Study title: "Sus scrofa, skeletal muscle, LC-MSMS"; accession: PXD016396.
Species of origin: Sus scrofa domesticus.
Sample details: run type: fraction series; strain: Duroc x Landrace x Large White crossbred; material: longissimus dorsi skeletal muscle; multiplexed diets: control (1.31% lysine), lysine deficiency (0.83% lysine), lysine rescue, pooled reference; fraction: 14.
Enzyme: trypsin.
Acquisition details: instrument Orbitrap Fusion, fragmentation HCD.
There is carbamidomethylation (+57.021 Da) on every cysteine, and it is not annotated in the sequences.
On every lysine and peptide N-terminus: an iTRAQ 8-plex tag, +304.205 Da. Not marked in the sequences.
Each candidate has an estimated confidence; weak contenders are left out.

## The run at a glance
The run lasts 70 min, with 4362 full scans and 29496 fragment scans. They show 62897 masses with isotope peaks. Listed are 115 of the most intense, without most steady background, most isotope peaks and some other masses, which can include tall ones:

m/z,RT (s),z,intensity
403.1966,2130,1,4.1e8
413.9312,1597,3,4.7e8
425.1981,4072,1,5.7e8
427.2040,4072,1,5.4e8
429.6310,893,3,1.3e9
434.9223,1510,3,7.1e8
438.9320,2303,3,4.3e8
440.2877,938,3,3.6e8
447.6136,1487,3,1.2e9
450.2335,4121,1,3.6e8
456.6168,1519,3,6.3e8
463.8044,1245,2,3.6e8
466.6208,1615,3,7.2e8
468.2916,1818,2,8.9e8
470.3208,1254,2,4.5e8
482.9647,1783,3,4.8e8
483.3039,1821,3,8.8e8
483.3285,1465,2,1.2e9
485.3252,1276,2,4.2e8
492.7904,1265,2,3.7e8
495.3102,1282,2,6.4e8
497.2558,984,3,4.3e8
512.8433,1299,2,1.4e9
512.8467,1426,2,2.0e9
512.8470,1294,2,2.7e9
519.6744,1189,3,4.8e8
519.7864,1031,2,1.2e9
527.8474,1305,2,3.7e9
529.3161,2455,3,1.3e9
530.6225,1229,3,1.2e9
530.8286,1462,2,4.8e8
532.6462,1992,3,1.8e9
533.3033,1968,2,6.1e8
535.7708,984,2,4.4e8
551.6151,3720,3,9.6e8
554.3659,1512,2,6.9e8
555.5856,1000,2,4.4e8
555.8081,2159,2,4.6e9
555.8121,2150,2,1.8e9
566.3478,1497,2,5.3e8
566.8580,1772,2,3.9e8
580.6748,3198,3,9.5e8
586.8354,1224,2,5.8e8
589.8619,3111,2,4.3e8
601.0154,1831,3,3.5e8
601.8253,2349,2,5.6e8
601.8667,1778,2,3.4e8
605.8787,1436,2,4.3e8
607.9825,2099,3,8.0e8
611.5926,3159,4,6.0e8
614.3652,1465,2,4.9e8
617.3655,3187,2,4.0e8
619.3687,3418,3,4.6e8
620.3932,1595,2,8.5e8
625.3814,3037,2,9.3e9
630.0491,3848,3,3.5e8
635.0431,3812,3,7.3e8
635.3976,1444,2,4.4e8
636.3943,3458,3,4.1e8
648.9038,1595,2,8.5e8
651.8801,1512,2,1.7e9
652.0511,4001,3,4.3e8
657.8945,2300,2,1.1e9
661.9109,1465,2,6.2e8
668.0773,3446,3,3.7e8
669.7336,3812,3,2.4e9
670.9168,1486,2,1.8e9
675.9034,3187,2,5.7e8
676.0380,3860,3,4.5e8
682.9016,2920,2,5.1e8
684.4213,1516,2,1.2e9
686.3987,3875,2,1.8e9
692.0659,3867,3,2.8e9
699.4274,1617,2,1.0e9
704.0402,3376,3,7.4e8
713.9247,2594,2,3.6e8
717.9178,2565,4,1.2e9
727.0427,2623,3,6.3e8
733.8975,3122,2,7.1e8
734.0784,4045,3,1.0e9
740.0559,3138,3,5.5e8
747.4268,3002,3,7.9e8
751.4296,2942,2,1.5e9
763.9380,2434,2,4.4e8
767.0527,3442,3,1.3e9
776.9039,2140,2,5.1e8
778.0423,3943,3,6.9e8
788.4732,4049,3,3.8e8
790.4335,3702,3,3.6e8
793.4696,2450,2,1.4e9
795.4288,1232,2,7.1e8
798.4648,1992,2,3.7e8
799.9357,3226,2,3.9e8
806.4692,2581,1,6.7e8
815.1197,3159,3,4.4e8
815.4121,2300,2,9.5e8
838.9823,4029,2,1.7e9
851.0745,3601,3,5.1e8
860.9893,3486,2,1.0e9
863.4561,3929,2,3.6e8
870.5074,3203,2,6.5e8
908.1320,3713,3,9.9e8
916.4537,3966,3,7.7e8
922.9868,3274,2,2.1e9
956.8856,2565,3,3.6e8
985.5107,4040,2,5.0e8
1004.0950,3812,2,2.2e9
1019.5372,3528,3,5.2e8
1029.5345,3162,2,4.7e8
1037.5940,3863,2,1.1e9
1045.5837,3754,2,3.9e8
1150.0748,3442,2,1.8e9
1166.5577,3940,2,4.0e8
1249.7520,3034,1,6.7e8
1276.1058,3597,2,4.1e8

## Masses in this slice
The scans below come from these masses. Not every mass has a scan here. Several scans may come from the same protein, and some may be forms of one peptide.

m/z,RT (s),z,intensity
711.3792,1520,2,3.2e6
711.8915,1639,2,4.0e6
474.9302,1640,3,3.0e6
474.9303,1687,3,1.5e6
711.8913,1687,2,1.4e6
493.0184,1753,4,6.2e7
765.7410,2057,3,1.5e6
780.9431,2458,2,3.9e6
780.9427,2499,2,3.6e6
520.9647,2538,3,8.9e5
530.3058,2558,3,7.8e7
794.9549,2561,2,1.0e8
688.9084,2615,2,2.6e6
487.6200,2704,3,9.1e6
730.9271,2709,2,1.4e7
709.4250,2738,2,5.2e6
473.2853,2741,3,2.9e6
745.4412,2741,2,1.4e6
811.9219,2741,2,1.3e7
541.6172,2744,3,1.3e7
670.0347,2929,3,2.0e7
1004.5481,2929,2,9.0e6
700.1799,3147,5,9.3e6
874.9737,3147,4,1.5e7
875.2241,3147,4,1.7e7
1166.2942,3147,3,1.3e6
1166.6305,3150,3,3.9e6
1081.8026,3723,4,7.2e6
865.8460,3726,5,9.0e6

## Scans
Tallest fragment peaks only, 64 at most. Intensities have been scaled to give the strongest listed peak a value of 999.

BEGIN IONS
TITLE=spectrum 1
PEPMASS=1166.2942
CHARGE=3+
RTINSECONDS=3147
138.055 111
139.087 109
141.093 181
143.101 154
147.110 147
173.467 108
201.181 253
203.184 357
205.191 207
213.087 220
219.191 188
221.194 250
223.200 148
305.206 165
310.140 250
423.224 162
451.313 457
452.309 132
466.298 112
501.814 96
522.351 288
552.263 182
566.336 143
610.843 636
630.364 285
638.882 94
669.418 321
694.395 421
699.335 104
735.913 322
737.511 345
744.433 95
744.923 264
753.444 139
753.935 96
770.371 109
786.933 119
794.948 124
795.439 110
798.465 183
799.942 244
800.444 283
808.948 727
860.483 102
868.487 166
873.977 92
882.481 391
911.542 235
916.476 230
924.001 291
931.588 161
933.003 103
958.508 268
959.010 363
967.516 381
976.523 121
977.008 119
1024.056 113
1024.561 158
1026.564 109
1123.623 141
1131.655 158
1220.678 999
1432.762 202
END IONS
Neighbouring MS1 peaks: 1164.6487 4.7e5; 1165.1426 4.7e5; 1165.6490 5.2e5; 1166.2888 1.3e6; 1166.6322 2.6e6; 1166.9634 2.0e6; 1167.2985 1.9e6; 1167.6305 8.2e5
Best candidate: KGHAEQQTQFTSLPDPPDIEFAK [99%]
Source protein: SH3 domain-containing protein (A0A8D1MNM1)
Identified fragments:
| m/z | ion |
|---|---|
| 1220.678 | y8+ |
| 808.948 | b9++ |
| 610.843 | y8++ |
| 451.313 | y1+ |
| 694.395 | b7++ |
| 882.481 | b10++ |
| 967.516 | b12-H2O++ |
| 737.511 | b1+ |
| 735.913 | b8-H2O++ |
| 669.418 | y3+ |
| 924.001 | b11-H2O++ |
| 522.351 | y2+ |
| 630.364 | b6++ |
| 800.444 | b9-NH3++ |
| 744.923 | b8++ |
| 310.140 | internal PDP |
| 799.942 | b9-H2O++ |
| 911.542 | y5+ |
| 213.087 | internal PD |
| 1432.762 | y10+ |
| 798.465 | y4+ |
| 552.263 | internal PPDIE |
| 423.224 | internal LPDP |
| 931.588 | b3+ |
| 1024.561 | b13-NH3++ |
| 1131.655 | b5+ |
| 566.336 | b5++ |
| 1123.623 | y7+ |
| 976.523 | b12++ |
| 1024.056 | b13-H2O++ |
| 466.298 | b3++ |
| 1026.564 | y6+ |
| 699.335 | internal PPDIEF |
| 933.003 | b11++ |
| 501.814 | b4++ |
| 873.977 | b10-NH3++ |

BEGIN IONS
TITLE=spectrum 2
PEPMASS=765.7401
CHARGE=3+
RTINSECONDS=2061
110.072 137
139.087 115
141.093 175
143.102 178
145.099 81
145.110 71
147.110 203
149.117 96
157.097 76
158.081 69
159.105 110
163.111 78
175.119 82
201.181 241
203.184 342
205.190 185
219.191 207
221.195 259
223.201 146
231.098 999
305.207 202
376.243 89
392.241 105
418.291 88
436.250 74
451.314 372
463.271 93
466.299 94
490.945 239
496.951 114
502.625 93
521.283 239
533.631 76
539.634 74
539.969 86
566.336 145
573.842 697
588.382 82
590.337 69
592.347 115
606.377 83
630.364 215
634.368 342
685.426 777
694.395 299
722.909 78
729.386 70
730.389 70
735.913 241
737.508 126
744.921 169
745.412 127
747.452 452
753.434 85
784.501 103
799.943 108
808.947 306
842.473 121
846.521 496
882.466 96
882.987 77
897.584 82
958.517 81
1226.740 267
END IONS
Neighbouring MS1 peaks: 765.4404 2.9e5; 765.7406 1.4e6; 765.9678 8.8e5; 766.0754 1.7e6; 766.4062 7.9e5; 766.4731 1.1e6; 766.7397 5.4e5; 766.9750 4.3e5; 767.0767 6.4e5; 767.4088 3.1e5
Compared with scan 1, the neutral mass is about 1201.66 Da lighter. The peaks in common include that scan's b1+, b3++, b5++, b6++, b7++, b8++, b9++ and b10++. Moved by the same mass: that scan's y10+ to 231.098 (y2+ here).
Best candidate: KGHAEQQTQFTSLPD [99%]
Source protein: SH3 domain-containing protein (A0A8D1MNM1)
Identified fragments:
| m/z | ion |
|---|---|
| 231.098 | y2+ |
| 808.947 | b9++ |
| 694.395 | b7++ |
| 735.913 | b8-H2O++ |
| 630.364 | b6++ |
| 744.921 | b8++ |
| 566.336 | b5++ |
| 110.072 | imm(H) |
| 737.508 | b1+ |
| 799.943 | b9-H2O++ |
| 882.466 | b10++ |
| 466.299 | b3++ |

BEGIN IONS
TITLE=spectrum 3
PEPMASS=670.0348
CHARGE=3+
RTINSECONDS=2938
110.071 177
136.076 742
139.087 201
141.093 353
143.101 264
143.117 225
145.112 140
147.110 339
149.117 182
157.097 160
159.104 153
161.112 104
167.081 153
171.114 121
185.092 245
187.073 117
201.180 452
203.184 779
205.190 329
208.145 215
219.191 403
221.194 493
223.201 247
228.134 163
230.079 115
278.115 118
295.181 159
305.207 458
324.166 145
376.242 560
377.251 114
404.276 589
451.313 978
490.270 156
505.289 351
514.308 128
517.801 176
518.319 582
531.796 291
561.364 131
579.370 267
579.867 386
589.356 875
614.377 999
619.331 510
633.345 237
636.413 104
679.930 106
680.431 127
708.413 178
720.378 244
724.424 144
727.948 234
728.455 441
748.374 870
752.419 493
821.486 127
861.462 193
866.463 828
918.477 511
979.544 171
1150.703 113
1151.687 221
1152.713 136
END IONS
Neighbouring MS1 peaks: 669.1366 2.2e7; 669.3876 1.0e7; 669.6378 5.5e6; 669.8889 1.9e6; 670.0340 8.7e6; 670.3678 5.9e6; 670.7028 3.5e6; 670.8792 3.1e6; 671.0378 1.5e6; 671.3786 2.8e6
Best candidate: VNAYNLSDNVYK [99%]
Source protein: SH3 domain-containing protein (A0A8D1MNM1)
Identified fragments:
| m/z | ion |
|---|---|
| 614.377 | y2+ |
| 451.313 | y1+ |
| 589.356 | b3+ |
| 866.463 | b5+ |
| 136.076 | imm(Y) |
| 404.276 | b1+ |
| 518.319 | b2+ |
| 752.419 | b4+ |
| 979.544 | b6+ |
| 724.424 | a4+ |
| 561.364 | a3+ |

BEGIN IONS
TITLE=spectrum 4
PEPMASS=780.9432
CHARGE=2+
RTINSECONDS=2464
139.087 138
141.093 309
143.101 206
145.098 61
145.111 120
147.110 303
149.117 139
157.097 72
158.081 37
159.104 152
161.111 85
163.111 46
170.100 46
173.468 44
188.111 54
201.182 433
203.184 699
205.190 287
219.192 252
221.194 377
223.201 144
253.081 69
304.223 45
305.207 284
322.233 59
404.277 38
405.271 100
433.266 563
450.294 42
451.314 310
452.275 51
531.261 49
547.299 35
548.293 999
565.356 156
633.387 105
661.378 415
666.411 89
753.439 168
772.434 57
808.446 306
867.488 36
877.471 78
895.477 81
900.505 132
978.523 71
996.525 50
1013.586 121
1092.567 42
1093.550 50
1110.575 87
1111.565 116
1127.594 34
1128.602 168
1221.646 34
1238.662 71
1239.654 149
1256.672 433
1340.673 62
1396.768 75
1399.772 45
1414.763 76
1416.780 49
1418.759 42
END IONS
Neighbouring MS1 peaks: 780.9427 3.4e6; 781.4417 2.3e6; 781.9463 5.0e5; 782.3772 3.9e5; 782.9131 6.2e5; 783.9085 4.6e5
Best candidate: QDLFSTNK [99%]
Source protein: SH3 domain-containing protein (A0A8D1MNM1)
Identified fragments:
| m/z | ion |
|---|---|
| 548.293 | b2+ |
| 433.266 | b1+ |
| 661.378 | b3+ |
| 451.314 | y1+ |
| 808.446 | b4+ |
| 753.439 | y4+ |
| 1128.602 | y7+ |
| 565.356 | y2+ |
| 900.505 | y5+ |
| 1013.586 | y6+ |
| 633.387 | a3+ |
| 405.271 | a1+ |
| 666.411 | y3+ |
| 1110.575 | b7+ |
| 895.477 | b5+ |
| 877.471 | b5-H2O+ |
| 978.523 | b6-H2O+ |
| 772.434 | prec-NH3++ |
| 1093.550 | b7-NH3+ |
| 996.525 | b6+ |
| 531.261 | b2-NH3+ |
| 1092.567 | b7-H2O+ |
| 867.488 | a5+ |

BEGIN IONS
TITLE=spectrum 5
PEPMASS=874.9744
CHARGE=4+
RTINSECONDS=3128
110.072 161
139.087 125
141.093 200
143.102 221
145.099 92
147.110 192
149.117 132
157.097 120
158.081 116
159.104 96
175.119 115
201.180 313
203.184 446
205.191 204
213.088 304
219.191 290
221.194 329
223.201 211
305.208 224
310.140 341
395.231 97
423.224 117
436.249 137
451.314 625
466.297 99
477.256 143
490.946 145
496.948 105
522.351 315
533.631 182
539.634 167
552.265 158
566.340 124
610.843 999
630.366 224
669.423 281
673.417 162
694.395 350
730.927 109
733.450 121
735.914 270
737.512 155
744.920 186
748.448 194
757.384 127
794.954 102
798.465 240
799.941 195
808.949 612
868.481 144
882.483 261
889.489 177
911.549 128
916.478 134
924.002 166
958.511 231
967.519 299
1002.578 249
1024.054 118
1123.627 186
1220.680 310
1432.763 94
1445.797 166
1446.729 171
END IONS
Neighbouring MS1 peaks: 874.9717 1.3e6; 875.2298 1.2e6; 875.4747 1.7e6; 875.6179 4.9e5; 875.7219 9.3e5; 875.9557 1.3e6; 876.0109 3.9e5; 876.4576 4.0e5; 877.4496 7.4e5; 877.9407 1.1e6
Same neutral mass as scan 1, at another charge and at about the same time. Recurring here: scan 1's y2+, y3+, y4+, y5+, y7+, y8+, y8++ and y10+.
Best candidate: KGHAEQQTQFTSLPDPPDIEFAK [99%]
Source protein: SH3 domain-containing protein (A0A8D1MNM1)
Identified fragments:
| m/z | ion |
|---|---|
| 610.843 | y8++ |
| 451.314 | y1+ |
| 808.949 | b9++ |
| 694.395 | b7++ |
| 310.140 | internal PDP |
| 522.351 | y2+ |
| 1220.680 | y8+ |
| 213.088 | internal PD |
| 967.519 | b12-H2O++ |
| 669.423 | y3+ |
| 735.914 | b8-H2O++ |
| 882.483 | b10++ |
| 798.465 | y4+ |
| 630.366 | b6++ |
| 799.941 | b9-H2O++ |
| 744.920 | b8++ |
| 1123.627 | y7+ |
| 539.634 | b9+++ |
| 924.002 | b11-H2O++ |
| 110.072 | imm(H) |
| 552.265 | internal PPDIE |
| 737.512 | b1+ |
| 911.549 | y5+ |
| 566.340 | b5++ |
| 1024.054 | b13-H2O++ |
| 423.224 | internal LPDP |
| 496.948 | b8+++ |
| 466.297 | b3++ |
| 1432.763 | y10+ |

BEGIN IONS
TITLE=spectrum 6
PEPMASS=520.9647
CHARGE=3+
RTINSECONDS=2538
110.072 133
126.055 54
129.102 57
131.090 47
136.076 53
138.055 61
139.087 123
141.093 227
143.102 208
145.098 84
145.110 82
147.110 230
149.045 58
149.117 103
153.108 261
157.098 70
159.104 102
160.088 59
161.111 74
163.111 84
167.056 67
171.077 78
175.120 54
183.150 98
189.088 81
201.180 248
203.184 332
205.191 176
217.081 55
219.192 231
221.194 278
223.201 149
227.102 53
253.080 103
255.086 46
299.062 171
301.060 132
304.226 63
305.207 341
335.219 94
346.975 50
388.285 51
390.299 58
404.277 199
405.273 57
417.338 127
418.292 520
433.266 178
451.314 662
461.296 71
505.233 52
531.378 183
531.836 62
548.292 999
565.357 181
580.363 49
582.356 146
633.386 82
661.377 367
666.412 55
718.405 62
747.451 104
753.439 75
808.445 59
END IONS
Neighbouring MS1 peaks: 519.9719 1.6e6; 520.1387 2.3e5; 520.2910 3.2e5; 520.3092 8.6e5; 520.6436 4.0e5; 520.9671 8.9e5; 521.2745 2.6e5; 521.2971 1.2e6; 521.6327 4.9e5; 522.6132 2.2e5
Same neutral mass as scan 4, in a different charge state. Recurring here: that scan's b1+, b2+, b3+, b4+, y1+, y2+, y3+ and y4+.
Best candidate: QDLFSTNK [99%]
Source protein: SH3 domain-containing protein (A0A8D1MNM1)
Identified fragments:
| m/z | ion |
|---|---|
| 548.292 | b2+ |
| 451.314 | y1+ |
| 661.377 | b3+ |
| 565.357 | y2+ |
| 433.266 | b1+ |
| 633.386 | a3+ |
| 753.439 | y4+ |
| 808.445 | b4+ |
| 405.273 | a1+ |
| 666.412 | y3+ |

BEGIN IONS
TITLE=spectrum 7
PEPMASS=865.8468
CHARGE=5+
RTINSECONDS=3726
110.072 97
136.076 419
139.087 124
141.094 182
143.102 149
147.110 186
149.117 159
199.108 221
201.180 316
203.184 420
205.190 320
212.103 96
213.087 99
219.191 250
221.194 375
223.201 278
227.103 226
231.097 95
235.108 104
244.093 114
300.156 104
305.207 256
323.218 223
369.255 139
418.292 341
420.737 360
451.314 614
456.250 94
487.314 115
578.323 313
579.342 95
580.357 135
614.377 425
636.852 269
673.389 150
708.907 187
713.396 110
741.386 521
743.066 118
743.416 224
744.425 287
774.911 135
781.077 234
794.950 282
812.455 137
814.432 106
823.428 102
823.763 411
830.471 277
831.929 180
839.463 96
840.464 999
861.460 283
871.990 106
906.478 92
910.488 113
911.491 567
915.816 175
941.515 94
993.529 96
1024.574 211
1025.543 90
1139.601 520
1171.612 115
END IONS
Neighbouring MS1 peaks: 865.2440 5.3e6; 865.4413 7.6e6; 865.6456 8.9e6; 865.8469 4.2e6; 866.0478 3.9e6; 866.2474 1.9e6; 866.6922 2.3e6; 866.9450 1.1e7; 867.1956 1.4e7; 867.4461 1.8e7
Best candidate: KYQEDFENMKDQIYFMQTETPEYK picked at isotope +3 [95%]
Source protein: SH3 domain-containing protein (A0A8D1MNM1)
Identified fragments:
| m/z | ion |
|---|---|
| 840.464 | y4+ |
| 451.314 | y1+ |
| 614.377 | y2+ |
| 136.076 | imm(Y) |
| 823.763 | b12+++ |
| 420.737 | y4++ |
| 744.425 | y3+ isotope |
| 861.460 | b13+++ |
| 636.852 | b5++ |
| 781.077 | b11+++ |
| 743.416 | y3+ |
| 831.929 | b8++ |
| 915.816 | b14+++ |
| 369.255 | b1++ |
| 774.911 | b7++ |
| 1171.612 | y7+ |
| 823.428 | b8-NH3++ |
| 579.342 | b4++ |
| 941.515 | y5+ |

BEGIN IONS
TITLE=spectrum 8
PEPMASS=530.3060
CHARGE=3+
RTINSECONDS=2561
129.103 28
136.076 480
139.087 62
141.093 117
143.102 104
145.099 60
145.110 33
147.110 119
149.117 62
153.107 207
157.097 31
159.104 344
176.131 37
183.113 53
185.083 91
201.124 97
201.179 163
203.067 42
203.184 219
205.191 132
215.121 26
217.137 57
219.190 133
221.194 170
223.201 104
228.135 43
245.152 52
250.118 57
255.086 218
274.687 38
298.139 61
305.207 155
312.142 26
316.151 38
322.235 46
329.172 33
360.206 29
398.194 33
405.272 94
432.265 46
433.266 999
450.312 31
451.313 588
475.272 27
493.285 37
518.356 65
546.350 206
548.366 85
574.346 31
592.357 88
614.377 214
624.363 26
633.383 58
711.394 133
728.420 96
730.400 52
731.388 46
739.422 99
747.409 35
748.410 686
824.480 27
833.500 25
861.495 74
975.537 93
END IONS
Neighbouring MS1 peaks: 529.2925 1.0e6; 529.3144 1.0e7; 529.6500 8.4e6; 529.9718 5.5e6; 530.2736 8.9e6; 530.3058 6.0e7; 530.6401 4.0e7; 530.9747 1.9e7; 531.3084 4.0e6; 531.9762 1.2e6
Best candidate: QLSDLNYK [99%]
Source protein: SH3 domain-containing protein (A0A8D1MNM1)
Identified fragments:
| m/z | ion |
|---|---|
| 433.266 | b1+ |
| 748.410 | b4+ |
| 451.313 | y1+ |
| 136.076 | imm(Y) |
| 614.377 | y2+ |
| 546.350 | b2+ |
| 711.394 | y3-NH3+ |
| 201.124 | internal LS |
| 728.420 | y3+ |
| 405.272 | a1+ |
| 975.537 | b6+ |
| 861.495 | b5+ |
| 518.356 | a2+ |
| 633.383 | b3+ |
| 183.113 | internal LS-H2O |
| 730.400 | b4-H2O+ |
| 731.388 | b4-NH3+ |
| 228.135 | internal LN |
| 203.067 | internal SD |
| 824.480 | y4-NH3+ |
| 833.500 | a5+ |

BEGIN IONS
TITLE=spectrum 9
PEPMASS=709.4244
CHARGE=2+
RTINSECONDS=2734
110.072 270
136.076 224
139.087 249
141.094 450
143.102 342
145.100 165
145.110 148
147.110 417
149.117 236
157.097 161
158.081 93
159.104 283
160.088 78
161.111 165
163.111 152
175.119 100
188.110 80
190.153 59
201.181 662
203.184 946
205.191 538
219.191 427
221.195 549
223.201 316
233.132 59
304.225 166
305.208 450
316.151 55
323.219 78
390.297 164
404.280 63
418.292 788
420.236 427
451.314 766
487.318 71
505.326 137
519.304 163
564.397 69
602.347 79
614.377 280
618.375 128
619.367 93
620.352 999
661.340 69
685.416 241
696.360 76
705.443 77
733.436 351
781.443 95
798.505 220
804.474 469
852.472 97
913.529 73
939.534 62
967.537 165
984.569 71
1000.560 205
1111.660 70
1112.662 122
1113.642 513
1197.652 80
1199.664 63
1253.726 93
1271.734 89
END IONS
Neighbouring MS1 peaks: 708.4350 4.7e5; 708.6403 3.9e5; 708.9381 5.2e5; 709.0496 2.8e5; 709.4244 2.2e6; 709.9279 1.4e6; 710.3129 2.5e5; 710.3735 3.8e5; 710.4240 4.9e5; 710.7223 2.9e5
Best candidate: LSDIAYK [99%]
Source protein: SH3 domain-containing protein (A0A8D1MNM1)
Identified fragments:
| m/z | ion |
|---|---|
| 620.352 | b3+ |
| 418.292 | b1+ |
| 451.314 | y1+ |
| 804.474 | b5+ |
| 733.436 | b4+ |
| 614.377 | y2+ |
| 685.416 | y3+ |
| 136.076 | imm(Y) |
| 798.505 | y4+ |
| 1000.560 | y6+ |
| 967.537 | b6+ |
| 390.297 | a1+ |
| 505.326 | b2+ |
| 602.347 | b3-H2O+ |
| 705.443 | a4+ |
| 913.529 | y5+ |
| 487.318 | b2-H2O+ |
| 316.151 | internal SDI |

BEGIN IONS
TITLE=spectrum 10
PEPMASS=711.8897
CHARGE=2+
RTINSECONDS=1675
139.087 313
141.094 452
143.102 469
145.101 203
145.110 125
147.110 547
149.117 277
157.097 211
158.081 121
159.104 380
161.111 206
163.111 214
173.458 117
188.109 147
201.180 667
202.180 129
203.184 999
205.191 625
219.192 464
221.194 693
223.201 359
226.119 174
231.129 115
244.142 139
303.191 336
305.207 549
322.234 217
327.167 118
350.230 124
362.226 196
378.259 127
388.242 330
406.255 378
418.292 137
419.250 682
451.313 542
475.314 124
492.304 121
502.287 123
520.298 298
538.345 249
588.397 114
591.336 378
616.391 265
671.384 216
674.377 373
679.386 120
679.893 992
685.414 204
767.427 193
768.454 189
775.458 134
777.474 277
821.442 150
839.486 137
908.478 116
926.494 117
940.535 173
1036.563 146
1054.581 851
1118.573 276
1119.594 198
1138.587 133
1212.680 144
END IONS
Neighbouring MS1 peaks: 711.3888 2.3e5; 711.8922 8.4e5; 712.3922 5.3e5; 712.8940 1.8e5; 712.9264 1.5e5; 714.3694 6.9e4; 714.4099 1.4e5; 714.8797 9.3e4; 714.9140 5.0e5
Best candidate: NTAM[+15.9949]FSK [90%]
Source protein: SH3 domain-containing protein (A0A8D1MNM1)
Identified fragments:
| m/z | ion |
|---|---|
| 679.893 | prec-CH4SO++ |
| 419.250 | b1+ |
| 305.207 | tag ion |
| 451.313 | y1+ |
| 591.336 | b3+ |
| 520.298 | b2+ |
| 538.345 | y2+ |
| 685.414 | y3+ |
| 768.454 | y4-CH4SO+ |
| 940.535 | y6-CH4SO+ |
| 821.442 | b5-CH4SO+ |
| 839.486 | y5-CH4SO+ |
| 502.287 | b2-H2O+ |
| 492.304 | a2+ |

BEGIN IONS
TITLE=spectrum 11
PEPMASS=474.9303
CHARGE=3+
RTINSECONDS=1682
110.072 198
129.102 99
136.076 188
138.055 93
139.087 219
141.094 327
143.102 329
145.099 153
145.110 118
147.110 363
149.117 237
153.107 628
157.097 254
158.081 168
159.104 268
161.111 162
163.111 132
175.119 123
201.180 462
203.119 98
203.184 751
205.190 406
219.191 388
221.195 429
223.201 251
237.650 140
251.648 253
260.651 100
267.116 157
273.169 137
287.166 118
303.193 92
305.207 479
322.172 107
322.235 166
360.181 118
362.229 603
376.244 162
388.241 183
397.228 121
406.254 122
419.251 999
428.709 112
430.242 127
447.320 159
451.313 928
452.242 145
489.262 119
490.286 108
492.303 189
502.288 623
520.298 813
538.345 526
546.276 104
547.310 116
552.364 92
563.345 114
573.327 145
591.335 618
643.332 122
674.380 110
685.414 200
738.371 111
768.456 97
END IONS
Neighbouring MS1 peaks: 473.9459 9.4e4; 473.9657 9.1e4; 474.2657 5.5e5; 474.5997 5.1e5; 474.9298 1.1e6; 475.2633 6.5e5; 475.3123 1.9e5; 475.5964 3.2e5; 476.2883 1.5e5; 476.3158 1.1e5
Same neutral mass as scan 10, in a different charge state and at about the same time. Shared peaks include that scan's b1+, b2+, b3+, y1+, y2+ and y3+.
Best candidate: NTAM[+15.9949]FSK [99%]
Source protein: SH3 domain-containing protein (A0A8D1MNM1)
Identified fragments:
| m/z | ion |
|---|---|
| 419.251 | b1+ |
| 451.313 | y1+ |
| 520.298 | b2+ |
| 502.288 | b2-H2O+ |
| 591.335 | b3+ |
| 538.345 | y2+ |
| 305.207 | tag ion |
| 685.414 | y3+ |
| 492.303 | a2+ |
| 452.242 | y5++ |
| 573.327 | b3-H2O+ |
| 563.345 | a3+ |
| 738.371 | b4+ |

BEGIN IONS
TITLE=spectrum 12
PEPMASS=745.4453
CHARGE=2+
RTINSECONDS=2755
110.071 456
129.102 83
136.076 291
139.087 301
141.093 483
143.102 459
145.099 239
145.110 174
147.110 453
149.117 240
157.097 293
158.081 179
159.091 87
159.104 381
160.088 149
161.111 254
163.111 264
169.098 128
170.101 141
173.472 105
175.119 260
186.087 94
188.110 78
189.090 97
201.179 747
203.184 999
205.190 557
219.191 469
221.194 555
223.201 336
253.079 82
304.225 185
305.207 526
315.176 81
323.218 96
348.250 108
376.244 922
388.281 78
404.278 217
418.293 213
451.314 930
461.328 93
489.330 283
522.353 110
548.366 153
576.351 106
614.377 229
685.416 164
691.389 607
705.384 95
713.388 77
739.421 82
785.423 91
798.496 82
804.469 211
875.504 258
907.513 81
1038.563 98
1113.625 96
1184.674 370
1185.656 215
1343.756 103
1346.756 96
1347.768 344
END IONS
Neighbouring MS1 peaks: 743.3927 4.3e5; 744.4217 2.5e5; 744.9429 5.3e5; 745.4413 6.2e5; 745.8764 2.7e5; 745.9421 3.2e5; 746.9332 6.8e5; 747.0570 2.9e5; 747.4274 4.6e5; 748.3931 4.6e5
Best candidate: ALSDIAYK picked at isotope +1 [99%]
Source protein: SH3 domain-containing protein (A0A8D1MNM1)
Identified fragments:
| m/z | ion |
|---|---|
| 451.314 | y1+ |
| 376.244 | b1+ |
| 691.389 | b4+ |
| 305.207 | tag ion |
| 136.076 | imm(Y) |
| 489.330 | b2+ |
| 875.504 | b6+ |
| 614.377 | y2+ |
| 804.469 | b5+ |
| 685.416 | y3+ |
| 548.366 | a3+ |
| 348.250 | a1+ |
| 576.351 | b3+ |
| 1038.563 | b7+ |
| 1113.625 | y7+ |
| 461.328 | a2+ |
| 798.496 | y4+ |

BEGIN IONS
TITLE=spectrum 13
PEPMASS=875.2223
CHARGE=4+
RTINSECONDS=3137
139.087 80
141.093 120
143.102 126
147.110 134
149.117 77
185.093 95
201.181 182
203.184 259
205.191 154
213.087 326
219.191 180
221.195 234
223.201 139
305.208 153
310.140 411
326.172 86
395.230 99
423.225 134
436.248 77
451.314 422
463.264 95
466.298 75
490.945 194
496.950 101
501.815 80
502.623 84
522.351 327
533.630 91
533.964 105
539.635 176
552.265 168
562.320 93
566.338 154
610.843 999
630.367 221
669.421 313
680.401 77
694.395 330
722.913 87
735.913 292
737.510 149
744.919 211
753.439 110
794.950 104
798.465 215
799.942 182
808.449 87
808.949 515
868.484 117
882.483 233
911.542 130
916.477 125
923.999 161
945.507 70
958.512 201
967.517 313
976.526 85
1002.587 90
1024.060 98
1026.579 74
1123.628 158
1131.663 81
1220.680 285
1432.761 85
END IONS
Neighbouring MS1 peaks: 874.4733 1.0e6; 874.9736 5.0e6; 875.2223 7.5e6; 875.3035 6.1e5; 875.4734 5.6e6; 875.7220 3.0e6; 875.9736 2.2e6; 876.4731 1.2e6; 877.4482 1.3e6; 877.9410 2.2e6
Best candidate: KGHAEQQTQFTSLPDPPDIEFAK picked at isotope +1 [99%]
Source protein: SH3 domain-containing protein (A0A8D1MNM1)
Identified fragments:
| m/z | ion |
|---|---|
| 610.843 | y8++ |
| 808.949 | b9++ |
| 451.314 | y1+ |
| 310.140 | internal PDP |
| 694.395 | b7++ |
| 522.351 | y2+ |
| 213.087 | internal PD |
| 669.421 | y3+ |
| 967.517 | b12-H2O++ |
| 735.913 | b8-H2O++ |
| 1220.680 | y8+ |
| 882.483 | b10++ |
| 630.367 | b6++ |
| 798.465 | y4+ |
| 744.919 | b8++ |
| 799.942 | b9-H2O++ |
| 539.635 | b9+++ |
| 552.265 | internal PPDIE |
| 923.999 | b11-H2O++ |
| 1123.628 | y7+ |
| 566.338 | b5++ |
| 737.510 | b1+ |
| 423.225 | internal LPDP |
| 911.542 | y5+ |
| 496.950 | b8+++ |
| 1024.060 | b13-H2O++ |
| 463.264 | b7+++ |
| 185.093 | internal PD-CO |
| 562.320 | y7++ |
| 326.172 | internal LPD |
| 976.526 | b12++ |
| 1432.761 | y10+ |
| 1131.663 | b5+ |
| 501.815 | b4++ |
| 466.298 | b3++ |
| 1026.579 | y6+ |

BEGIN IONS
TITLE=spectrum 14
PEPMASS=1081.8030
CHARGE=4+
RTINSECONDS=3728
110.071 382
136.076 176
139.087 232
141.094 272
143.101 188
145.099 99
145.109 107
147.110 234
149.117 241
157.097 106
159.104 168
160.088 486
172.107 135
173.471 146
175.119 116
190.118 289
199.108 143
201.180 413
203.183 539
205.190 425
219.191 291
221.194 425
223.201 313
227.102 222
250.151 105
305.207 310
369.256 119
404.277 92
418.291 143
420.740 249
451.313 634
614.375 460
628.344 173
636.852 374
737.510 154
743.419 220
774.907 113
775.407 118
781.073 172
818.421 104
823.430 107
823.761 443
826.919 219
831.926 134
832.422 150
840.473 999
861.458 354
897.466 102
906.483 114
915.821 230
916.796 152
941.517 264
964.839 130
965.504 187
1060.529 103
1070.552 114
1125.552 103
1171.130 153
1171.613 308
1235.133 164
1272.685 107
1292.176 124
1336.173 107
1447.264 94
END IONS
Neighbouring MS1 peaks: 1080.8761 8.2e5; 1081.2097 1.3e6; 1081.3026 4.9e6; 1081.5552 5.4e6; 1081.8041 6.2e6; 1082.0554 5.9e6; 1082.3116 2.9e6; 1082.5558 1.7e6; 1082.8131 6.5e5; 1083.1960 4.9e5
Best candidate: KYQEDFENMKDQIYFMQTETPEYK picked at isotope +2 [75%]; else KYQEDFEN[+0.9840]MKDQIYFMQTETPEYK picked at isotope +1 [15%]
Source protein: SH3 domain-containing protein (A0A8D1MNM1)
Identified fragments (top candidate):
| m/z | ion |
|---|---|
| 840.473 | y4+ |
| 451.313 | y1+ |
| 614.375 | y2+ |
| 823.761 | b12+++ |
| 636.852 | b5++ |
| 861.458 | b13+++ |
| 1171.613 | y7+ |
| 941.517 | y5+ |
| 420.740 | y4++ |
| 915.821 | b14+++ |
| 227.102 | internal PE |
| 743.419 | y3+ |
| 136.076 | imm(Y) |
| 628.344 | b5-NH3++ |
| 781.073 | b11+++ |
| 1235.133 | b12++ |
| 737.510 | b1+ |
| 1171.130 | b11++ |
| 832.422 | b8++ isotope |
| 199.108 | internal TP |
| 831.926 | b8++ |
| 964.839 | b15+++ |
| 369.256 | b1++ |
| 775.407 | b7++ isotope |
| 1070.552 | y6+ |
| 774.907 | b7++ |
| 1272.685 | b5+ |
| 823.430 | b8-NH3++ |
| 897.466 | b9++ |

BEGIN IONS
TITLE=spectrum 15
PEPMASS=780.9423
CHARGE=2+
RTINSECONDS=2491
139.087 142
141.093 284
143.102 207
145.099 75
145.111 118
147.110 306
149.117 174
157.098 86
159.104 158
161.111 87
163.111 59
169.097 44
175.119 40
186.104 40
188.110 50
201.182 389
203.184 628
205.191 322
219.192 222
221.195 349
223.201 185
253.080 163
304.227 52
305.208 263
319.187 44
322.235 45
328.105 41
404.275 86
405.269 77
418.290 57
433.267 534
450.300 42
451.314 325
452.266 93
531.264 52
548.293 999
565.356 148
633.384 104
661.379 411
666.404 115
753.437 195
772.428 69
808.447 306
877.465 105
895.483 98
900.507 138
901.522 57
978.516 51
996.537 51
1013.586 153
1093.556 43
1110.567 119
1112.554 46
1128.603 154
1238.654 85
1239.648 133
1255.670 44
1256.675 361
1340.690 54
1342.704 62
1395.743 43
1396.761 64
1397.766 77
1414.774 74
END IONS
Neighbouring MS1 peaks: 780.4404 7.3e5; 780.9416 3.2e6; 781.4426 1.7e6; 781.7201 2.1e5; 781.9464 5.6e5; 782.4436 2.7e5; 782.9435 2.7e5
Same precursor as scan 4 and at about the same time. The peaks in common include scan 4's b7+, y1+, y2+, y3+, y4+, y5+, y6+ and y7+.
Best candidate: QDLFSTNK [99%]
Source protein: SH3 domain-containing protein (A0A8D1MNM1)
Identified fragments:
| m/z | ion |
|---|---|
| 548.293 | b2+ |
| 433.267 | b1+ |
| 661.379 | b3+ |
| 451.314 | y1+ |
| 808.447 | b4+ |
| 753.437 | y4+ |
| 1128.603 | y7+ |
| 1013.586 | y6+ |
| 565.356 | y2+ |
| 900.507 | y5+ |
| 1110.567 | b7+ |
| 666.404 | y3+ |
| 877.465 | b5-H2O+ |
| 633.384 | a3+ |
| 895.483 | b5+ |
| 405.269 | a1+ |
| 772.428 | prec-NH3++ |
| 531.264 | b2-NH3+ |
| 996.537 | b6+ |
| 978.516 | b6-H2O+ |
| 1093.556 | b7-NH3+ |

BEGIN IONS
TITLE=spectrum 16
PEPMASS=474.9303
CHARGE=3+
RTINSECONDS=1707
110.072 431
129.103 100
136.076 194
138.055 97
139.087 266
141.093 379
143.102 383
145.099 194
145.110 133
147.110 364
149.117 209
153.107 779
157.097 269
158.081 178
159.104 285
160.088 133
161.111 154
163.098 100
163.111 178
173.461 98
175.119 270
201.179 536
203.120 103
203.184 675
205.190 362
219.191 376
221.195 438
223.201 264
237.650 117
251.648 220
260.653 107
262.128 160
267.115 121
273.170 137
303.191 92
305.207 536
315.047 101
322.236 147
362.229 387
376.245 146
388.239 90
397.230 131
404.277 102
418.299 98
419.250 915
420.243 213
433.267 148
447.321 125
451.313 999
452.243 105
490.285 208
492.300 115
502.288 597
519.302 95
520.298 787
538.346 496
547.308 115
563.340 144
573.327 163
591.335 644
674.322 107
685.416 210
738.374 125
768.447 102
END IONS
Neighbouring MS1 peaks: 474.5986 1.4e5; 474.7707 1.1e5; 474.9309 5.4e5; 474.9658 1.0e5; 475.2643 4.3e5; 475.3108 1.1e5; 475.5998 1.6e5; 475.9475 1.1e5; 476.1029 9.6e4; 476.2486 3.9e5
The same precursor as scan 11 and at about the same time. Recurring here: scan 11's b1+, b2+, b3+, b4+, y1+, y2+, y3+ and y5++.
Best candidate: NTAM[+15.9949]FSK [99%]
Source protein: SH3 domain-containing protein (A0A8D1MNM1)
Identified fragments:
| m/z | ion |
|---|---|
| 451.313 | y1+ |
| 419.250 | b1+ |
| 520.298 | b2+ |
| 591.335 | b3+ |
| 502.288 | b2-H2O+ |
| 305.207 | tag ion |
| 538.346 | y2+ |
| 420.243 | y5-CH4SO++ |
| 685.416 | y3+ |
| 573.327 | b3-H2O+ |
| 563.340 | a3+ |
| 738.374 | b4+ |
| 492.300 | a2+ |
| 452.243 | y5++ |
| 768.447 | y4-CH4SO+ |

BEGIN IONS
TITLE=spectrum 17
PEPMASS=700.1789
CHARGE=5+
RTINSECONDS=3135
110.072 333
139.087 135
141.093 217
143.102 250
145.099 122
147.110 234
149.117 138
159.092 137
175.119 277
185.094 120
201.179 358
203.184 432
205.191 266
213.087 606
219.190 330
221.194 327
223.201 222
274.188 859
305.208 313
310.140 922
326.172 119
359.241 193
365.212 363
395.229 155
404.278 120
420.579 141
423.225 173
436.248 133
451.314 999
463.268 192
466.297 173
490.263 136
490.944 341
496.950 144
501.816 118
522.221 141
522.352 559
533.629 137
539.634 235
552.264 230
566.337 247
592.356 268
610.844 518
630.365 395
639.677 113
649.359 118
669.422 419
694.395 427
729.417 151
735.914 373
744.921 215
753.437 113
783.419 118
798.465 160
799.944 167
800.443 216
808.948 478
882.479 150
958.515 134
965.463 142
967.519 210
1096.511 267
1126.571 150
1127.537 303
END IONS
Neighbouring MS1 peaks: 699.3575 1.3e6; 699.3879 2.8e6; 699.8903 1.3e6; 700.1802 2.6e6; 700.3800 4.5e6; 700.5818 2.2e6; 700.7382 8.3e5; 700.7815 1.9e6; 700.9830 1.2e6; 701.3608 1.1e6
Same neutral mass as scan 1, in a different charge state and at about the same time. The peaks in common include that scan's b8++, b9++, b10++, y1+, y2+, y3+, y4+ and y8++.
Best candidate: KGHAEQQTQFTSLPDPPDIEFAK [99%]
Source protein: SH3 domain-containing protein (A0A8D1MNM1)
Identified fragments:
| m/z | ion |
|---|---|
| 451.314 | y1+ |
| 310.140 | internal PDP |
| 522.352 | y2+ |
| 610.844 | y8++ |
| 808.948 | b9++ |
| 694.395 | b7++ |
| 669.422 | y3+ |
| 630.365 | b6++ |
| 735.914 | b8-H2O++ |
| 110.072 | imm(H) |
| 566.337 | b5++ |
| 539.634 | b9+++ |
| 552.264 | internal PPDIE |
| 800.443 | b9-NH3++ |
| 744.921 | b8++ |
| 967.519 | b12-H2O++ |
| 463.268 | b7+++ |
| 423.225 | internal LPDP |
| 466.297 | b3++ |
| 799.944 | b9-H2O++ |
| 798.465 | y4+ |
| 882.479 | b10++ |
| 496.950 | b8+++ |
| 420.579 | b6+++ |
| 326.172 | internal LPD |
| 501.816 | b4++ |

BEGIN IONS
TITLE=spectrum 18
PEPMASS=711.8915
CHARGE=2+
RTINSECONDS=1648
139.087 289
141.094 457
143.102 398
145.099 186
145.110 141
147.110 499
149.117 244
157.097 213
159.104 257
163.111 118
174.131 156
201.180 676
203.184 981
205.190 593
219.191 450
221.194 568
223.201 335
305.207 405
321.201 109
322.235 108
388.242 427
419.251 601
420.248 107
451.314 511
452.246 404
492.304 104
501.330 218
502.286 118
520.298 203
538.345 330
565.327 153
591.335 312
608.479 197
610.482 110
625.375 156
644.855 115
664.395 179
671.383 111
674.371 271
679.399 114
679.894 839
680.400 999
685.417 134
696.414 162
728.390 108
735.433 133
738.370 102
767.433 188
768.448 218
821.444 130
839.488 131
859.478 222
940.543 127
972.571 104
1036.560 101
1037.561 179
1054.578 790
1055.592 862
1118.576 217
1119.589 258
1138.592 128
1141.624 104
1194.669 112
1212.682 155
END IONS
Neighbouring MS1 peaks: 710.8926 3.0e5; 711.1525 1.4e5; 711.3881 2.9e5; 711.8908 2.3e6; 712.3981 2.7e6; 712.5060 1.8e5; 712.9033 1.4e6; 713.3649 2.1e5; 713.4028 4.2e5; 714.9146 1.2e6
Same neutral mass as scan 11, in a different charge state. Recurring here: that scan's b1+, b2+, b3+, b4+, y1+, y2+, y3+ and y5++.
Best candidate: NTAM[+15.9949]FSK [99%]
Source protein: SH3 domain-containing protein (A0A8D1MNM1)
Identified fragments:
| m/z | ion |
|---|---|
| 680.400 | prec-CH4SO++ isotope |
| 679.894 | prec-CH4SO++ |
| 419.251 | b1+ |
| 451.314 | y1+ |
| 305.207 | tag ion |
| 452.246 | y5++ |
| 538.345 | y2+ |
| 591.335 | b3+ |
| 674.371 | b4-CH4SO+ |
| 768.448 | y4-CH4SO+ |
| 520.298 | b2+ |
| 685.417 | y3+ |
| 839.488 | y5-CH4SO+ |
| 821.444 | b5-CH4SO+ |
| 502.286 | b2-H2O+ |
| 420.248 | y5-CH4SO++ |
| 492.304 | a2+ |
| 738.370 | b4+ |
Looks chimeric with: M[+15.9949]IYASSK, charge 2, m/z 712.40; its peaks: b2+ 565.327, y3+ 625.375, y4+ 696.414, b3+ 728.390, y5+ 859.478

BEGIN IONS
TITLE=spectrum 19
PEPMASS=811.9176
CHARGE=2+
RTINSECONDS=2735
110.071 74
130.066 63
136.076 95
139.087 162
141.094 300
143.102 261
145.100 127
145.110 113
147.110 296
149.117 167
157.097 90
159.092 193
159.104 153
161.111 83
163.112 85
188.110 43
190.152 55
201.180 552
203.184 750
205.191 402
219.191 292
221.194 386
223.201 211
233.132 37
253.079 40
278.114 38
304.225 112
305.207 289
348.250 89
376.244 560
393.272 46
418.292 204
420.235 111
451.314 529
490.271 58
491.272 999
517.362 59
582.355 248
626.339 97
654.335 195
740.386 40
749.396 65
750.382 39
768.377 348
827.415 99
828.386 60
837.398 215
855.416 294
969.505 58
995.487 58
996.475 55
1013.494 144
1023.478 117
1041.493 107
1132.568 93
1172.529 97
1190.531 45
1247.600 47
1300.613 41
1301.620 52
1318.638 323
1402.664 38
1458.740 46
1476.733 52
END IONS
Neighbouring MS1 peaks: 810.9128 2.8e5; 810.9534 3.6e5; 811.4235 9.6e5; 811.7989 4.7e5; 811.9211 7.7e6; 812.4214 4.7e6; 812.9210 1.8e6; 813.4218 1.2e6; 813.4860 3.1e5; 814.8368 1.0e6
Best candidate: ADYNSWMK [99%]
Source protein: SH3 domain-containing protein (A0A8D1MNM1)
Identified fragments:
| m/z | ion |
|---|---|
| 491.272 | b2+ |
| 376.244 | b1+ |
| 451.314 | y1+ |
| 768.377 | b4+ |
| 855.416 | b5+ |
| 582.355 | y2+ |
| 837.398 | b5-H2O+ |
| 654.335 | b3+ |
| 159.092 | imm(W) |
| 1013.494 | a6+ |
| 1023.478 | b6-H2O+ |
| 1041.493 | b6+ |
| 827.415 | a5+ |
| 626.339 | a3+ |
| 1172.529 | b7+ |
| 136.076 | imm(Y) |
| 1132.568 | y6+ |
| 348.250 | a1+ |
| 969.505 | y5+ |
| 1247.600 | y7+ |
| 740.386 | a4+ |

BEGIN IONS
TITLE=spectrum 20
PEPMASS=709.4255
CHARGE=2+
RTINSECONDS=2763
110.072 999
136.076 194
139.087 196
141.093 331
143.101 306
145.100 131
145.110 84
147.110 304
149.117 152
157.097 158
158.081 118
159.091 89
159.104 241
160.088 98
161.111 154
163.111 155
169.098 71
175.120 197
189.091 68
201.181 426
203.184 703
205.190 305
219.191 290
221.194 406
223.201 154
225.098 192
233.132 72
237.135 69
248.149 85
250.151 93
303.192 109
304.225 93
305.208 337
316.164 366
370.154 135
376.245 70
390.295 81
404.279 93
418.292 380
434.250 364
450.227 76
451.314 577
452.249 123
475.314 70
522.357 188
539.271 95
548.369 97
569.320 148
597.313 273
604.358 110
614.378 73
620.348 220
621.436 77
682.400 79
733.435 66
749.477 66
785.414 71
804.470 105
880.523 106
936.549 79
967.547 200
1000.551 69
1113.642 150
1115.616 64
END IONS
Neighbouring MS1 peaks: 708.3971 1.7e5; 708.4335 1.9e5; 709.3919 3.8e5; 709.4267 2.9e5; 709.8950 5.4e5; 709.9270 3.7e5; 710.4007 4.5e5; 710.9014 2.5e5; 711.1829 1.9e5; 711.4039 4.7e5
The same precursor as scan 9 and at about the same time. Shared peaks include that scan's b1+, b3+, b4+, b5+, y1+, y2+ and y6+.
Best candidate: LSDIAYK [95%]
Source protein: SH3 domain-containing protein (A0A8D1MNM1)
Identified fragments:
| m/z | ion |
|---|---|
| 451.314 | y1+ |
| 418.292 | b1+ |
| 305.208 | tag ion |
| 620.348 | b3+ |
| 136.076 | imm(Y) |
| 804.470 | b5+ |
| 390.295 | a1+ |
| 614.378 | y2+ |
| 1000.551 | y6+ |
| 733.435 | b4+ |

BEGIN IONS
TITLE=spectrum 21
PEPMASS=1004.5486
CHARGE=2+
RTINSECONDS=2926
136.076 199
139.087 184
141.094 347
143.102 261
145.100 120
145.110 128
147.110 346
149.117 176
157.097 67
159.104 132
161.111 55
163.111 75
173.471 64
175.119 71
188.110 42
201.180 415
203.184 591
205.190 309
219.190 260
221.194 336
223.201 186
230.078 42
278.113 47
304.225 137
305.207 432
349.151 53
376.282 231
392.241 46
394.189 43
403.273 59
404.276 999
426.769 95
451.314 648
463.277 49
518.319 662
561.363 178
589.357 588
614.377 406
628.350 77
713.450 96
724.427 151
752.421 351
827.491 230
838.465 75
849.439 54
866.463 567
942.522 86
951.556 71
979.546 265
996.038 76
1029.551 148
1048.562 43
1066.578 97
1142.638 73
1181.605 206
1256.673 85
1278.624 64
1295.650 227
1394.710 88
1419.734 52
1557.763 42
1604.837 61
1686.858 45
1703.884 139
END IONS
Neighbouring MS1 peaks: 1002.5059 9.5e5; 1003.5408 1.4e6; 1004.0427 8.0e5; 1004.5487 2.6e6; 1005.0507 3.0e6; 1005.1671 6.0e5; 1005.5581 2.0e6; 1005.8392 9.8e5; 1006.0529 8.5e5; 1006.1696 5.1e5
Same neutral mass as scan 3, in a different charge state and at about the same time. Recurring here: that scan's b1+, b2+, b3+, b4+, b5+, b6+, y1+ and y2+.
Best candidate: VNAYNLSDNVYK [99%]
Source protein: SH3 domain-containing protein (A0A8D1MNM1)
Identified fragments:
| m/z | ion |
|---|---|
| 404.276 | b1+ |
| 518.319 | b2+ |
| 451.314 | y1+ |
| 589.357 | b3+ |
| 866.463 | b5+ |
| 614.377 | y2+ |
| 752.421 | b4+ |
| 979.546 | b6+ |
| 376.282 | a1+ |
| 827.491 | y4+ |
| 1295.650 | b9+ |
| 1181.605 | b8+ |
| 136.076 | imm(Y) |
| 561.363 | a3+ |
| 724.427 | a4+ |
| 1029.551 | y6+ |
| 1066.578 | b7+ |
| 713.450 | y3+ |
| 1394.710 | b10+ |
| 942.522 | y5+ |
| 1256.673 | y8+ |
| 996.038 | prec-NH3++ |
| 838.465 | a5+ |
| 1142.638 | y7+ |
| 951.556 | a6+ |
| 1278.624 | b9-NH3+ |
| 1604.837 | y11+ |
| 849.439 | b5-NH3+ |
| 349.151 | internal NAY |
| 1419.734 | y9+ |
| 278.113 | internal YN |
| 1048.562 | b7-H2O+ |
| 230.078 | internal DN |
| 1557.763 | b11+ |

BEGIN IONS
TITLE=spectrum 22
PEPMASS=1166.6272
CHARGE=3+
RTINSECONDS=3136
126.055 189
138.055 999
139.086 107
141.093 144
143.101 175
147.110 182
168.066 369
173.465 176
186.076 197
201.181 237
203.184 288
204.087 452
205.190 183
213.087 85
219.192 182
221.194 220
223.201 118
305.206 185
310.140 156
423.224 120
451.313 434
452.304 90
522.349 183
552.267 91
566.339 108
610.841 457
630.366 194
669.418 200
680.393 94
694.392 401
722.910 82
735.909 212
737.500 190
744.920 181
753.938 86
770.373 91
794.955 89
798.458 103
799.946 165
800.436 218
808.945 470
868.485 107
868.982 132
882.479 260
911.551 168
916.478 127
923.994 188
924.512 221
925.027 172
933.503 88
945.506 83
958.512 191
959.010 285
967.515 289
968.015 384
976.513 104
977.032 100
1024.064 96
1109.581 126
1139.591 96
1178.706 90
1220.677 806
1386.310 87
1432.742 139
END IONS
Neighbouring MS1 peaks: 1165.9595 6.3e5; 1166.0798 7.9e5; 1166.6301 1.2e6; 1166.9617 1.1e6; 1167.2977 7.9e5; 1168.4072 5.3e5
Best candidate: KGHAEQQTQFTSLPDPPDIEFAK picked at isotope +1 [99%]
Source protein: SH3 domain-containing protein (A0A8D1MNM1)
Identified fragments:
| m/z | ion |
|---|---|
| 1220.677 | y8+ |
| 808.945 | b9++ |
| 610.841 | y8++ |
| 451.313 | y1+ |
| 694.392 | b7++ |
| 968.015 | b12-NH3++ |
| 967.515 | b12-H2O++ |
| 882.479 | b10++ |
| 800.436 | b9-NH3++ |
| 735.909 | b8-H2O++ |
| 669.418 | y3+ |
| 630.366 | b6++ |
| 737.500 | b1+ |
| 923.994 | b11-H2O++ |
| 522.349 | y2+ |
| 744.920 | b8++ |
| 911.551 | y5+ |
| 799.946 | b9-H2O++ |
| 310.140 | internal PDP |
| 1432.742 | y10+ |
| 423.224 | internal LPDP |
| 566.339 | b5++ |
| 976.513 | b12++ |
| 798.458 | y4+ |
| 1024.064 | b13-H2O++ |
| 213.087 | internal PD |

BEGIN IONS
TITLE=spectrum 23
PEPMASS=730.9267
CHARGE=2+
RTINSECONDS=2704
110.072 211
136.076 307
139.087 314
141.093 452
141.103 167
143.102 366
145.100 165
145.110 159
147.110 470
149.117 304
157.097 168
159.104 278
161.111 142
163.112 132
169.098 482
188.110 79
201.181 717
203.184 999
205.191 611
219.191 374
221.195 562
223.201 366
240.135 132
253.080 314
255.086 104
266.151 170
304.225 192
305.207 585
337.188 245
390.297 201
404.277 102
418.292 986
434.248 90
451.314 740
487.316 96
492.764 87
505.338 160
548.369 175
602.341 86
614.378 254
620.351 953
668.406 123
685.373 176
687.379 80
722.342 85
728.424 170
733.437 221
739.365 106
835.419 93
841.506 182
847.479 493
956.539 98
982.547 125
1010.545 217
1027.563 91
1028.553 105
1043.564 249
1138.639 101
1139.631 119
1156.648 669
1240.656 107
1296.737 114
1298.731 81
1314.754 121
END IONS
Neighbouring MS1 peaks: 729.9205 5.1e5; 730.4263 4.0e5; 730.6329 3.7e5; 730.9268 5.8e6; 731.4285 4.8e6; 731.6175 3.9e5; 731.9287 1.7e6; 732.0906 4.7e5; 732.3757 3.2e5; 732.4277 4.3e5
Compared with scan 8, this peptide measures about 128.06 Da lighter. The peaks in common include that scan's y1+, y2+ and y3+. Moved by the same mass: that scan's b2+ to 418.292 (b1+ here), b4+ to 620.351 (b3+ here), b5+ to 733.437 (b4+ here), b6+ to 847.479 (b5+ here).
Best candidate: LSDLNYK [99%]
Source protein: SH3 domain-containing protein (A0A8D1MNM1)
Identified fragments:
| m/z | ion |
|---|---|
| 418.292 | b1+ |
| 620.351 | b3+ |
| 451.314 | y1+ |
| 847.479 | b5+ |
| 136.076 | imm(Y) |
| 614.378 | y2+ |
| 1043.564 | y6+ |
| 733.437 | b4+ |
| 1010.545 | b6+ |
| 390.297 | a1+ |
| 841.506 | y4+ |
| 728.424 | y3+ |
| 982.547 | a6+ |
| 956.539 | y5+ |
| 487.316 | b2-H2O+ |
| 602.341 | b3-H2O+ |

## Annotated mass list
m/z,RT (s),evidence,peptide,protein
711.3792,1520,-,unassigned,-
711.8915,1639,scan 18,NTAM[+15.9949]FSK,SH3 domain-containing protein (A0A8D1MNM1)
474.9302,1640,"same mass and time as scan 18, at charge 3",NTAM[+15.9949]FSK,SH3 domain-containing protein (A0A8D1MNM1)
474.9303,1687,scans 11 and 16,NTAM[+15.9949]FSK,SH3 domain-containing protein (A0A8D1MNM1)
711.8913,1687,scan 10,NTAM[+15.9949]FSK,SH3 domain-containing protein (A0A8D1MNM1)
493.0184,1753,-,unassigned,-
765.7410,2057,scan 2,KGHAEQQTQFTSLPD,SH3 domain-containing protein (A0A8D1MNM1)
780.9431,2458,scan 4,QDLFSTNK,SH3 domain-containing protein (A0A8D1MNM1)
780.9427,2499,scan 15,QDLFSTNK,SH3 domain-containing protein (A0A8D1MNM1)
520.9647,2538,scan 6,QDLFSTNK,SH3 domain-containing protein (A0A8D1MNM1)
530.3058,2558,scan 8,QLSDLNYK,SH3 domain-containing protein (A0A8D1MNM1)
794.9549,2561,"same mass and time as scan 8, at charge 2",QLSDLNYK,SH3 domain-containing protein (A0A8D1MNM1)
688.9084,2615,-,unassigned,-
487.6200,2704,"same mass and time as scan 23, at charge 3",LSDLNYK,SH3 domain-containing protein (A0A8D1MNM1)
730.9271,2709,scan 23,LSDLNYK,SH3 domain-containing protein (A0A8D1MNM1)
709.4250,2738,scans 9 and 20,LSDIAYK,SH3 domain-containing protein (A0A8D1MNM1)
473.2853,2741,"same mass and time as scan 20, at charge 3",LSDIAYK,SH3 domain-containing protein (A0A8D1MNM1)
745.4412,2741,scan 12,ALSDIAYK picked at isotope +1,SH3 domain-containing protein (A0A8D1MNM1)
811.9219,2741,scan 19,ADYNSWMK,SH3 domain-containing protein (A0A8D1MNM1)
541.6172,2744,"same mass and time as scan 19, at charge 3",ADYNSWMK,SH3 domain-containing protein (A0A8D1MNM1)
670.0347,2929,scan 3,VNAYNLSDNVYK,SH3 domain-containing protein (A0A8D1MNM1)
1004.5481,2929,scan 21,VNAYNLSDNVYK,SH3 domain-containing protein (A0A8D1MNM1)
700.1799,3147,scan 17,KGHAEQQTQFTSLPDPPDIEFAK,SH3 domain-containing protein (A0A8D1MNM1)
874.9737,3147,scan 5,KGHAEQQTQFTSLPDPPDIEFAK,SH3 domain-containing protein (A0A8D1MNM1)
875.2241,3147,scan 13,KGHAEQQTQFTSLPDPPDIEFAK picked at isotope +1,SH3 domain-containing protein (A0A8D1MNM1)
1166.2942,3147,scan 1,KGHAEQQTQFTSLPDPPDIEFAK,SH3 domain-containing protein (A0A8D1MNM1)
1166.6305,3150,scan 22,KGHAEQQTQFTSLPDPPDIEFAK picked at isotope +1,SH3 domain-containing protein (A0A8D1MNM1)
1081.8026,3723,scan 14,KYQEDFENMKDQIYFMQTETPEYK picked at isotope +2 (uncertain),SH3 domain-containing protein (A0A8D1MNM1)
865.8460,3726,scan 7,KYQEDFENMKDQIYFMQTETPEYK picked at isotope +3,SH3 domain-containing protein (A0A8D1MNM1)

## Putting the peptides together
- Scans 1, 2, 3, 4, 5, 6, 7, 8, 9, 10, 11, 12, 13, 14, 15, 16, 17, 18, 19, 20, 21, 22 and 23: 11 peptides of SH3 domain-containing protein (A0A8D1MNM1). These scans cover residues 88-95, 193-199, 231-261, 306-329, 515-522, 546-557 and 945-952 of its 6666 residues.